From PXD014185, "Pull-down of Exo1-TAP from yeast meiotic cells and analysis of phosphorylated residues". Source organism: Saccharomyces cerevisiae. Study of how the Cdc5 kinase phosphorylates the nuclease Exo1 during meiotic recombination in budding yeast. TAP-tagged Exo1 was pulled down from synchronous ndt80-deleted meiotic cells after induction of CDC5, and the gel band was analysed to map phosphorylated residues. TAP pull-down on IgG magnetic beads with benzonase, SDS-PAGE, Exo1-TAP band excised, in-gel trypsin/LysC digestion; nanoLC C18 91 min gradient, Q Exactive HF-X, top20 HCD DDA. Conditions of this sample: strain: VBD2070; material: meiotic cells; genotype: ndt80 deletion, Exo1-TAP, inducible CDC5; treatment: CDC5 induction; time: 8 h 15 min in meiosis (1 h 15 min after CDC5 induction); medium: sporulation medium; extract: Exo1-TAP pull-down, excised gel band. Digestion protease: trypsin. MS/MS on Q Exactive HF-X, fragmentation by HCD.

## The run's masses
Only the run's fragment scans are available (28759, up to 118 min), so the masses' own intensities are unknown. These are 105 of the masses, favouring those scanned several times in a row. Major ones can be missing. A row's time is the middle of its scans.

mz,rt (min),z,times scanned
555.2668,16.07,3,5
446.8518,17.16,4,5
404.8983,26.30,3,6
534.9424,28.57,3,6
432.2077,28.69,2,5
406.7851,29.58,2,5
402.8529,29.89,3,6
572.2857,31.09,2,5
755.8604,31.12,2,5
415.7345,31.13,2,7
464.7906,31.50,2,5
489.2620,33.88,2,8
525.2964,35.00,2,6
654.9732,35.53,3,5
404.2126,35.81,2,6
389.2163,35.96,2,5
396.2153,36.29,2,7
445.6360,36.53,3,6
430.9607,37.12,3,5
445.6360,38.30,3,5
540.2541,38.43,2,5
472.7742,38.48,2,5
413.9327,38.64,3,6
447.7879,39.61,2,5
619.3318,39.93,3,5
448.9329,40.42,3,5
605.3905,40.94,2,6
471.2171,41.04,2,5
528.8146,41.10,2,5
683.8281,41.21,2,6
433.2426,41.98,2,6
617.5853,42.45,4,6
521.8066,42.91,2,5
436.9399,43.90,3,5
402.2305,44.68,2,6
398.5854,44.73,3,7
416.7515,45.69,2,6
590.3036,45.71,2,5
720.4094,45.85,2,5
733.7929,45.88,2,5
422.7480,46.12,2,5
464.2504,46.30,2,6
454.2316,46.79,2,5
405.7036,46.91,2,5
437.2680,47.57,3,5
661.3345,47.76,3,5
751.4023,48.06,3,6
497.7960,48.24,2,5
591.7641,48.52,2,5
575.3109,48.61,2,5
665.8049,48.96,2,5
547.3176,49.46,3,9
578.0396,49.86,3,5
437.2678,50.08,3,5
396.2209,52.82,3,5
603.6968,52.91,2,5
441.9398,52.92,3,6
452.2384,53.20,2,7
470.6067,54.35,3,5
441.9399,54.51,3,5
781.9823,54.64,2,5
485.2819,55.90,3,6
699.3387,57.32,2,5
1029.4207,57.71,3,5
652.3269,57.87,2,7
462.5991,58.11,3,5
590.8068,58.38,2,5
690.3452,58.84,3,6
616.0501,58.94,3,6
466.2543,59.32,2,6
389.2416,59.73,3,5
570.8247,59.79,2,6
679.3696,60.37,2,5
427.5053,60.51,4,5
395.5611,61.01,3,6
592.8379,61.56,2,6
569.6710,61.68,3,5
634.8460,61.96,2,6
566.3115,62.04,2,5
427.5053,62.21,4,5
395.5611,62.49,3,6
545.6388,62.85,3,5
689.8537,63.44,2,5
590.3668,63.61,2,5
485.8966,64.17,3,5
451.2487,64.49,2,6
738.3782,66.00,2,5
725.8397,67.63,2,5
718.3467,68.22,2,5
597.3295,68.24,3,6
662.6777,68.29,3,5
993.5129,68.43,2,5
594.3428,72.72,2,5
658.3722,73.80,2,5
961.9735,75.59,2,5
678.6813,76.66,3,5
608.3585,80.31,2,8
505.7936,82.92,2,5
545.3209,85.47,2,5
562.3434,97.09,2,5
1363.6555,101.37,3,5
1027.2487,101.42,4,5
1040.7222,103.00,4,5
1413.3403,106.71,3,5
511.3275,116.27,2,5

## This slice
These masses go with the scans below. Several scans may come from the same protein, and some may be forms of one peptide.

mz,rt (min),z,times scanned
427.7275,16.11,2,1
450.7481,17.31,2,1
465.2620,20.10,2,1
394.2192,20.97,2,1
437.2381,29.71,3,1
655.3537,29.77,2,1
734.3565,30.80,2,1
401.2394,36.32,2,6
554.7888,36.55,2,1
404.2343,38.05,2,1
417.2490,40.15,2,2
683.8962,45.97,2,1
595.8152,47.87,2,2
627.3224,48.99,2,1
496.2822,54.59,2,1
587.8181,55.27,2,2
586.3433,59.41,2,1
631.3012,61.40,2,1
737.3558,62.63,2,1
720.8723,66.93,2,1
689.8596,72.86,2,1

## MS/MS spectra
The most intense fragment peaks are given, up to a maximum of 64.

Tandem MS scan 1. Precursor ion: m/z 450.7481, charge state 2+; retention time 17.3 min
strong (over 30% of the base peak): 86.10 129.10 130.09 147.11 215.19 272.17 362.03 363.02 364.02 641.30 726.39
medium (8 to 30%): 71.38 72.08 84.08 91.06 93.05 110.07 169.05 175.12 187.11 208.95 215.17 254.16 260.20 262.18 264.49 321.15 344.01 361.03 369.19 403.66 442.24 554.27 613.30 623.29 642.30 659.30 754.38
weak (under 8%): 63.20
Peak assignments:
ion	m/z
immonium K-NH3	84.08
immonium L/I	86.10
y1-H2O	129.10
y1-NH3	130.09
y1	147.11
b2	254.16
y2	260.20
b6++	321.15
b3	369.19
precursor-NH3++	442.24
b5	554.27
b6-H2O	623.29
b6	641.30
y7-H2O	726.39
b7	754.38
Sequence: RPDANSIK
Est. probability: 0.95

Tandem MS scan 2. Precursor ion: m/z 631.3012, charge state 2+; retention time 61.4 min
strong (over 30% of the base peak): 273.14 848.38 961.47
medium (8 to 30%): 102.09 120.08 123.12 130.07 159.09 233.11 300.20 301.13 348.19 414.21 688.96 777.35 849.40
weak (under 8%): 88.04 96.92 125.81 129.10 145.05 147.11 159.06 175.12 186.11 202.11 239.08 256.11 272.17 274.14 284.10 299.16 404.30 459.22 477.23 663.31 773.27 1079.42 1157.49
Peak assignments:
ion	m/z
y1-H2O	129.10
y1	147.11
immonium W	159.09
b2-NH3	284.10
b2	301.13
y3	348.19
b3	414.21
y4-H2O	459.22
y4	477.23
y5	663.31
y6	777.35
y7	848.38
y8	961.47
Sequence: NWLANWENSK
Est. probability: 0.99

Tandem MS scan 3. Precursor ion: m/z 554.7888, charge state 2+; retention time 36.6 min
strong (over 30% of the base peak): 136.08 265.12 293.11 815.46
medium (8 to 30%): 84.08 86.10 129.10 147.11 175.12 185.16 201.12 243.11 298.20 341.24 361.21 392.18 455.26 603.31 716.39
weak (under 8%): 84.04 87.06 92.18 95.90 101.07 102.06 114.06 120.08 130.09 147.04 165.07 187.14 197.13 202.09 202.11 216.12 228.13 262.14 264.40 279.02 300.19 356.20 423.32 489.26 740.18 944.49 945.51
Peak assignments:
ion	m/z
immonium E-H2O	84.04
immonium K-NH3	84.08
immonium L/I	86.10
immonium N	87.06
immonium Q	101.07
immonium E	102.06
y1-H2O	129.10
y1-NH3	130.09
immonium Y	136.08
y1	147.11
int IN	228.13
int NQ	243.11
y2	262.14
a2	265.12
b2	293.11
y3	361.21
b3	392.18
int VINQ	455.26
y4	489.26
y5	603.31
y6	716.39
y7	815.46
Sequence: YEVINQVDK with an M+1 precursor
Est. probability: 0.99

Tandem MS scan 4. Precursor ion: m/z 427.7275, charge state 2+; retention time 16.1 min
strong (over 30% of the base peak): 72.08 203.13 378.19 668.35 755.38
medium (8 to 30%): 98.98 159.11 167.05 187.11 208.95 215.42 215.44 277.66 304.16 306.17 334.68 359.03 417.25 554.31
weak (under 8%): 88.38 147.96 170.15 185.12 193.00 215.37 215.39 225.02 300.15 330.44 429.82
Peak assignments:
ion	m/z
immonium V	72.08
a2	159.11
b2	187.11
y4++	277.66
y2	304.16
y5++	306.17
y6++	334.68
y7++	378.19
y3	417.25
y4	554.31
y6	668.35
y7	755.38
Sequence: VSGGHLER
Est. probability: 0.99

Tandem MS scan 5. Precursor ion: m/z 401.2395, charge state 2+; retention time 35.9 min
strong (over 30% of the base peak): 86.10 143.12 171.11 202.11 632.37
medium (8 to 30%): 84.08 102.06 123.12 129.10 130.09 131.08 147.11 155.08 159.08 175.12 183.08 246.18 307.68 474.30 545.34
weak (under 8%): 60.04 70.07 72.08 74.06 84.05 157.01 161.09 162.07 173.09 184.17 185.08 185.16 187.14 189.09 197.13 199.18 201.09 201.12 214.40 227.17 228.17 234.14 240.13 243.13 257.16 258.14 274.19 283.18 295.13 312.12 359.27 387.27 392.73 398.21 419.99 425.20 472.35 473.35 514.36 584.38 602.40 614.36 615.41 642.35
Peak assignments:
ion	m/z
immonium V	72.08
immonium E-H2O	84.05
immonium K-NH3	84.08
immonium L/I	86.10
a1	102.06
y1-H2O	129.10
y1-NH3	130.09
y1	147.11
a2	173.09
b2-H2O	183.08
b2	201.09
y2-H2O	228.17
y2	246.18
b3-H2O	312.12
y3	359.27
b4-H2O	425.20
y4	472.35
Sequence: EAELLVK
Est. probability: 0.98

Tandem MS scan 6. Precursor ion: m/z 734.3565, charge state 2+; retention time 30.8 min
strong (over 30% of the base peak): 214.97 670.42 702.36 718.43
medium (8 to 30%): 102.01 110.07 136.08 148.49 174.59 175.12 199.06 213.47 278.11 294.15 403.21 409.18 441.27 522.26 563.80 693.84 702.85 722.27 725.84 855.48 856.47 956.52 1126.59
Peak assignments:
ion	m/z
immonium H	110.07
immonium Y	136.08
y1	175.12
b2	278.11
precursor-CH4SO++	702.36
y6	718.43
precursor-NH3++	725.84
y7	855.48
y8	956.52
Sequence: YNSM[Oxidation]THPVAIYR
Est. probability: 0.90

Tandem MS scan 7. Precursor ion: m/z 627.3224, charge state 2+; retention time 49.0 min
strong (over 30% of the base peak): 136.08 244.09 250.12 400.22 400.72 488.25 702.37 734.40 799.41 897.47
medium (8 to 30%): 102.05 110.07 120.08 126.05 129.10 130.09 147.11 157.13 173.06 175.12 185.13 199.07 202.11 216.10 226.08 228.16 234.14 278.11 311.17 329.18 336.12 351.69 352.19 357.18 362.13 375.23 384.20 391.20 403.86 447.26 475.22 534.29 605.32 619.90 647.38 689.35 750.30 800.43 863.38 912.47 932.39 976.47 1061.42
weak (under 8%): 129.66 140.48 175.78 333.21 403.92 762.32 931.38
Peak assignments:
ion	m/z
y1-H2O	129.10
y1-NH3	130.09
immonium Y	136.08
y1	147.11
b2	173.06
a3	216.10
b3-H2O	226.08
y2	234.14
b3	244.09
a4	329.18
y3	333.21
b4	357.18
y4	447.26
y5	534.29
y6	647.38
y7	734.40
y8	897.47
Sequence: GDALYSISNVSK
Est. probability: 0.99

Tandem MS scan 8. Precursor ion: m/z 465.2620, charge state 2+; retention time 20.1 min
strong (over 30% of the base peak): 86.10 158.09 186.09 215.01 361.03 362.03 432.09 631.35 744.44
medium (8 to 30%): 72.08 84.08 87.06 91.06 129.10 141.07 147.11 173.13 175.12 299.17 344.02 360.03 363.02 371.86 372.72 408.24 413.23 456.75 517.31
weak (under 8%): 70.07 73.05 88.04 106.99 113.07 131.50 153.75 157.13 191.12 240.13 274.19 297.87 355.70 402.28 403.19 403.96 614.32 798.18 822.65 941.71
Peak assignments:
ion	m/z
immonium V	72.08
immonium K-NH3	84.08
immonium L/I	86.10
a1	87.06
immonium D	88.04
a2	158.09
y1	175.12
b2	186.09
y2	274.19
b3	299.17
y6++	372.72
y3	402.28
y7++	408.24
precursor-NH3++	456.75
y4	517.31
y5	631.35
y6	744.44
Sequence: NALNDKVR
Est. probability: 0.99

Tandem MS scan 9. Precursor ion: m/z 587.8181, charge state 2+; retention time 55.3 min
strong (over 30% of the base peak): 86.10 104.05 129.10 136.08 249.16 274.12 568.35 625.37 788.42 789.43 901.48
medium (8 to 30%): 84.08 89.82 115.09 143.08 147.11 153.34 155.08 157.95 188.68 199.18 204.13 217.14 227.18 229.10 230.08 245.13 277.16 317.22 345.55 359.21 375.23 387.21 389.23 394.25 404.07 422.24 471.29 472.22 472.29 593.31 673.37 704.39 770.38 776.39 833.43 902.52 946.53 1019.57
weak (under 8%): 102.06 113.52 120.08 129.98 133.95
Peak assignments:
ion	m/z
immonium K-NH3	84.08
immonium L/I	86.10
immonium M	104.05
a2	115.09
y1-H2O	129.10
immonium Y	136.08
b2	143.08
y1	147.11
int GP	155.08
y2	204.13
int ML-CO	217.14
int ML	245.13
int LY-CO	249.16
b3	274.12
int LY	277.16
y3	317.22
a4	359.21
b4	387.21
int PPGIG	422.24
y5	471.29
y6	568.35
y7	625.37
y8	788.42
Sequence: AAMLYGPPGIGK
Est. probability: 0.99

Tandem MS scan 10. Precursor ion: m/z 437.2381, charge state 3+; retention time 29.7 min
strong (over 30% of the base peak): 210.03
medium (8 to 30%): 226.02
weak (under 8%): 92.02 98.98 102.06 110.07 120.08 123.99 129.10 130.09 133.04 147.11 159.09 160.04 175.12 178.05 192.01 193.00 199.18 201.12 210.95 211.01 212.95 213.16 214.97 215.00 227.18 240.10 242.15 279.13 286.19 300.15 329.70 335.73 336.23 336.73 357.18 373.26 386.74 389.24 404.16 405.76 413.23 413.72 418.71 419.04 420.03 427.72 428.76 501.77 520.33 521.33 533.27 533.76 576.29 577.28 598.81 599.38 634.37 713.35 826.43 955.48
Peak assignments:
ion	m/z
immonium E	102.06
immonium H	110.07
y1	175.12
a2	199.18
b2	227.18
y5++	357.18
y3	413.23
y6++	413.72
y8-H2O++	533.27
y8-NH3++	533.76
y4	576.29
y9++	598.81
y5	713.35
y6	826.43
y7	955.48
Sequence: LLQEIHYHTR
Est. probability: 0.99

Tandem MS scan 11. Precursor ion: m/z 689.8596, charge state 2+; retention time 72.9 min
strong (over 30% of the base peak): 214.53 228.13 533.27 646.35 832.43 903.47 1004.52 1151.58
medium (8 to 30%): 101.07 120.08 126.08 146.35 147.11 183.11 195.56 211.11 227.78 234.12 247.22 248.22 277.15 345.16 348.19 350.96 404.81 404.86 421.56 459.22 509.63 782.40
Peak assignments:
ion	m/z
immonium Q	101.07
immonium F	120.08
y1	147.11
b2-NH3	211.11
b2	228.13
y3	348.19
b4-NH3	459.22
y5	533.27
y6	646.35
y7	832.43
b8	903.47
y9	1004.52
y10	1151.58
Sequence: INFTAWLGQNSK
Est. probability: 0.99

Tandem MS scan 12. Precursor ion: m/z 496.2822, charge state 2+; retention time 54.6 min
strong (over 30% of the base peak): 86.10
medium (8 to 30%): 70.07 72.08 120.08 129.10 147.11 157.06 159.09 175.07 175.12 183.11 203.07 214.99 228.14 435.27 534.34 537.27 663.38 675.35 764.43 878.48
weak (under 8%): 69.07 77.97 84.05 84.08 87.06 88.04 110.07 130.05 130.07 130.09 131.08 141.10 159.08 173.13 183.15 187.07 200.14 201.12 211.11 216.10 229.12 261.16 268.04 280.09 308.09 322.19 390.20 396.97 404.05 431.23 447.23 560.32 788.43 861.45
Peak assignments:
ion	m/z
immonium V	72.08
immonium E-H2O	84.05
immonium L/I	86.10
immonium N	87.06
immonium F	120.08
y1	175.12
a2	200.14
int EV-CO	201.12
b2-NH3	211.11
int NT	216.10
b2	228.14
int EV	229.12
y2	322.19
y7-NH3++	431.23
y3	435.27
y4	534.34
y5	663.38
y6	764.43
y7-NH3	861.45
y7	878.48
Sequence: INTEVLFR
Est. probability: 0.99

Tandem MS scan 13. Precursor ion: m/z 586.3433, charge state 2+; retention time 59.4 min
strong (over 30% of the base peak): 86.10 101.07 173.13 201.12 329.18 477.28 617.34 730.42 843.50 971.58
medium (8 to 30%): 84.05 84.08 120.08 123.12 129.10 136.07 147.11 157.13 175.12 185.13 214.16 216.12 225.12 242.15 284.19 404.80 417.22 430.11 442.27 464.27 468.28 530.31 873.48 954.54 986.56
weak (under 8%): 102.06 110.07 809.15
Peak assignments:
ion	m/z
immonium Q-NH3	84.05
immonium L/I	86.10
immonium Q	101.07
a2	173.13
y1	175.12
b2	201.12
int IQ-CO	214.16
int IQ	242.15
b3	329.18
y3	417.22
b4	442.27
y8-H2O++	477.28
y4	530.31
y5	617.34
y6	730.42
y7	843.50
y8-NH3	954.54
y8	971.58
Sequence: SIQLLSLNQR
Est. probability: 0.99

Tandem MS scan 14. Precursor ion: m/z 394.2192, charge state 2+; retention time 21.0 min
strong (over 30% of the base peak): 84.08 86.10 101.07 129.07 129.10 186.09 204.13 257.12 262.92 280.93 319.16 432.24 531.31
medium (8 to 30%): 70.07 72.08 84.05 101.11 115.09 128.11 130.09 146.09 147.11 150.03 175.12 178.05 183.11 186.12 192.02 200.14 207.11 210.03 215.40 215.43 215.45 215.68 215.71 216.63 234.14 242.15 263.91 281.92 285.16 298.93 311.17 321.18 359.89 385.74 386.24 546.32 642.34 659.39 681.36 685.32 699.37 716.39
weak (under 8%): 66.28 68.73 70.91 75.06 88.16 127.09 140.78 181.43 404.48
Peak assignments:
ion	m/z
immonium V	72.08
immonium Q-NH3	84.05
immonium K-NH3	84.08
immonium L/I	86.10
a2	101.07
immonium K	101.11
b2	129.07
y1-H2O	129.10
y1-NH3	130.09
y1	147.11
int GQ	186.09
y2-H2O	186.12
y2	204.13
y4++	216.63
b3	257.12
int GQV	285.16
y3	319.16
y6-H2O++	321.18
y4	432.24
y5	531.31
y6-NH3	642.34
y7-NH3	699.37
y7	716.39
Sequence: AGQVLDGK
Est. probability: 0.99

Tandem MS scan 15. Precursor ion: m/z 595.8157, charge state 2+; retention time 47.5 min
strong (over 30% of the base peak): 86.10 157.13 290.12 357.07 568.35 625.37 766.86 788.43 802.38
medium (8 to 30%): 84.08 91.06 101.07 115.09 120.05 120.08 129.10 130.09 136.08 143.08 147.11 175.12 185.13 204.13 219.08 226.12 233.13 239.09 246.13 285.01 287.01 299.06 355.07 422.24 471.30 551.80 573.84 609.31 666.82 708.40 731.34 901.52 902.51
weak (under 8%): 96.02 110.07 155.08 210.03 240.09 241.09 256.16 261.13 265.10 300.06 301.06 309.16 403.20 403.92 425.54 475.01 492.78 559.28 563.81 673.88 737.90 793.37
Against scan 9, this peptide measures about 16.00 Da heavier. The peaks in common include scan 9's b2, y1, y2, y5, y6, y7 and y8. Shifted by that mass: that scan's b3 to 290.12, b4 to 403.20.
Peak assignments:
ion	m/z
immonium K-NH3	84.08
immonium L/I	86.10
a2	115.09
y1-H2O	129.10
y1-NH3	130.09
immonium Y	136.08
b2	143.08
y1	147.11
y2	204.13
b3-CH4SO	226.12
b3	290.12
int GPPG	309.16
b4	403.20
int PPGIG	422.24
y5	471.30
precursor-CH4SO++	563.81
y6	568.35
y7	625.37
y8	788.43
y9	901.52
Sequence: AAM[Oxidation]LYGPPGIGK
Est. probability: 0.99

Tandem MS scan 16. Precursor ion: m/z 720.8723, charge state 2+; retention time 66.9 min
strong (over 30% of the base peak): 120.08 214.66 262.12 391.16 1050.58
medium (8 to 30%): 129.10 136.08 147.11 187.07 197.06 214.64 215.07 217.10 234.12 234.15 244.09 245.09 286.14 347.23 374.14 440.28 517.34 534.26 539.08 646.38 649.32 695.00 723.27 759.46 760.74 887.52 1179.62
Peak assignments:
ion	m/z
immonium F	120.08
y1-H2O	129.10
immonium Y	136.08
y1	147.11
int EG	187.07
a2	234.12
y2	234.15
int NE	244.09
b2-NH3	245.09
b2	262.12
y3	347.23
b3-NH3	374.14
b3	391.16
y5	517.34
y6	646.38
y7	759.46
y8	887.52
y9	1050.58
y10	1179.62
Sequence: FNEYQIEGIISK
Est. probability: 0.99

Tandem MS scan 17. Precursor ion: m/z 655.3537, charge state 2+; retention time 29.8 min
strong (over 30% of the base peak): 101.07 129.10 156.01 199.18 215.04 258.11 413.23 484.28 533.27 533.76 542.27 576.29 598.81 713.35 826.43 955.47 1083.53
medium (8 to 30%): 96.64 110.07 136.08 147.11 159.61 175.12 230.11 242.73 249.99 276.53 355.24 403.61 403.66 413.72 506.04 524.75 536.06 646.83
Same neutral mass as scan 10, in a different charge state and at about the same time. The peaks in common include scan 10's y1, y3, y4, y5, y6, y6++, y7 and y9++.
Peak assignments:
ion	m/z
immonium Q	101.07
immonium H	110.07
immonium Y	136.08
y1	175.12
a2	199.18
int QE-CO	230.11
int QE	258.11
b3	355.24
y3	413.23
y6++	413.72
b4	484.28
y8-H2O++	533.27
y8-NH3++	533.76
y8++	542.27
y4	576.29
y9++	598.81
y5	713.35
y6	826.43
y7	955.47
y8	1083.53
Sequence: LLQEIHYHTR
Est. probability: 0.99

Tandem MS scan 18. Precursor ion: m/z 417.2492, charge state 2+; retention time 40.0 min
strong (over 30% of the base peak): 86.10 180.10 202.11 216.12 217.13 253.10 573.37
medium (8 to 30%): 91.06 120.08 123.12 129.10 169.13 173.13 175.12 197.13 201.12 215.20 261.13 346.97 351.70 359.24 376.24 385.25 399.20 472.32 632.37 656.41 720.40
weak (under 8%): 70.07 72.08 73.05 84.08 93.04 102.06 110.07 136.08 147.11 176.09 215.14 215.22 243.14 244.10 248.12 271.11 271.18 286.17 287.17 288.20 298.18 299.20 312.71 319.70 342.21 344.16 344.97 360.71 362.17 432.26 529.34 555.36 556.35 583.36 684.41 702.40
Peak assignments:
ion	m/z
immonium L/I	86.10
y1	175.12
b2-CH4SO	197.13
b2	261.13
y2-NH3	271.18
int TIA	286.17
y2	288.20
b3-CH4SO	298.18
y3-NH3	342.21
b3-H2O	344.16
y6-H2O++	351.70
y3	359.24
y6++	360.71
b3	362.17
precursor-CH4SO++	385.25
y4	472.32
y5-H2O	555.36
y5	573.37
y6-CH4SO	656.41
y6-H2O	702.40
y6	720.40
Sequence: LM[Oxidation]TIAIR
Est. probability: 0.99

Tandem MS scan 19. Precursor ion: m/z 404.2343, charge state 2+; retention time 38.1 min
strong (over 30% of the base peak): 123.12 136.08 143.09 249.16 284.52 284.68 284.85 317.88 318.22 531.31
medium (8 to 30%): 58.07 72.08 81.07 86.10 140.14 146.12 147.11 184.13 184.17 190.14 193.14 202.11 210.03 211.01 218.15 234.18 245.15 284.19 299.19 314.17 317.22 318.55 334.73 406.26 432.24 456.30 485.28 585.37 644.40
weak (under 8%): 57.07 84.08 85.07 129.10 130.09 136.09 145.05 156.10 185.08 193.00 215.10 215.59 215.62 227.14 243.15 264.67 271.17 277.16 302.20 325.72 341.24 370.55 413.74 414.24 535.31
Peak assignments:
ion	m/z
immonium V	72.08
immonium K-NH3	84.08
immonium L/I	86.10
y1-H2O	129.10
y1-NH3	130.09
immonium Y	136.08
y1	147.11
y2	218.15
a2	249.16
b2	277.16
int VDV	314.17
y3	317.22
y4	432.24
y5	531.31
y6	644.40
Sequence: YIVDVAK
Est. probability: 0.99

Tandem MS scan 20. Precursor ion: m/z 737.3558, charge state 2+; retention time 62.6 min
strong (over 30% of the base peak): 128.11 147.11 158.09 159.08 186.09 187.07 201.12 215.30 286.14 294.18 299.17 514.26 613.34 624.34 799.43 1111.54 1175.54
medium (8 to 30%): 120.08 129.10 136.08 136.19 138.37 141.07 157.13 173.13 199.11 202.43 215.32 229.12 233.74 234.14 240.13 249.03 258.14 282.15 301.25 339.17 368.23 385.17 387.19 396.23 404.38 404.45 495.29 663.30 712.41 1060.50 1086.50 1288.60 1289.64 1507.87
Peak assignments:
ion	m/z
immonium F	120.08
y1-H2O	129.10
immonium Y	136.08
y1	147.11
a2	158.09
b2	186.09
int LD-CO	201.12
int LD	229.12
b3-NH3	282.15
y2	294.18
b3	299.17
y4	514.26
y5	613.34
y7	799.43
y10-CH4SO	1111.54
y10	1175.54
Sequence: NALDNM[Oxidation]SVVGYFK
Est. probability: 0.99

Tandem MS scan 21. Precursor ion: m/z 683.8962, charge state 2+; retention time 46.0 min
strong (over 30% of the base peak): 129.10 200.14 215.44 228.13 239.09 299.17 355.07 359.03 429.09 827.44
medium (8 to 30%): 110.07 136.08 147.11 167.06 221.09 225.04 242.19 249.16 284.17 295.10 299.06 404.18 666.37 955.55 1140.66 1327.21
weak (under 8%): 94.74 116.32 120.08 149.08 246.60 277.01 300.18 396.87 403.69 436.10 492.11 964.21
Peak assignments:
ion	m/z
immonium H	110.07
immonium F	120.08
y1-H2O	129.10
y1	147.11
a2	200.14
b2	228.13
y2	284.17
b3	299.17
y7	827.44
y8	955.55
Sequence: NIALKPFDIAHK
Est. probability: 0.99

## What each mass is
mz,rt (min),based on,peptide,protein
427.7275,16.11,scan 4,VSGGHLER,RFC1
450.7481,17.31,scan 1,RPDANSIK,RFC1
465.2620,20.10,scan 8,NALNDKVR,RPT6
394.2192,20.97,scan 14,AGQVLDGK,ADE3
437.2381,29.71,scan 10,LLQEIHYHTR,RFC1
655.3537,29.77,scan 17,LLQEIHYHTR,RFC1
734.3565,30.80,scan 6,YNSM[Oxidation]THPVAIYR,RFC1
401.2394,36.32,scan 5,EAELLVK,RFC1
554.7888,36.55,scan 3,YEVINQVDK with an M+1 precursor,MLH3
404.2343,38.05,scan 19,YIVDVAK,RPT6
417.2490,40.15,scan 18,LM[Oxidation]TIAIR,RFC1
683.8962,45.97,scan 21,NIALKPFDIAHK,RFC1
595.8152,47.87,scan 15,AAM[Oxidation]LYGPPGIGK,RFC1
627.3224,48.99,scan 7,GDALYSISNVSK,a variant or close relative of MLH3
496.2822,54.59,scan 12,INTEVLFR,MLH3
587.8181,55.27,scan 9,AAMLYGPPGIGK,RFC1
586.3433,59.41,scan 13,SIQLLSLNQR,SPO11
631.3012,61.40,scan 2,NWLANWENSK,RFC1
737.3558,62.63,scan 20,NALDNM[Oxidation]SVVGYFK,RFC1
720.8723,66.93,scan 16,FNEYQIEGIISK,MLH3
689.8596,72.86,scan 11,INFTAWLGQNSK,RFC1

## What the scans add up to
- Scans 1, 2, 4, 5, 6, 9, 10, 11, 15, 17, 18, 20 and 21: 11 peptides of Replication factor C subunit 1 (RFC1, P38630). These scans cover residues 260-266, 280-287, 322-331, 348-359, 394-406, 477-484, 487-493, 546-557, 664-675, 682-691 and 774-785 of its 861 residues.
- Scans 3, 7, 12 and 16: 4 peptides of DNA mismatch repair protein MLH3 (MLH3, Q12083) or of its close relatives.
- Scans 8 and 19: 2 peptides of 26S proteasome regulatory subunit 8 homolog (RPT6, Q01939). These scans cover residues 49-56 and 94-100 of its 405 residues.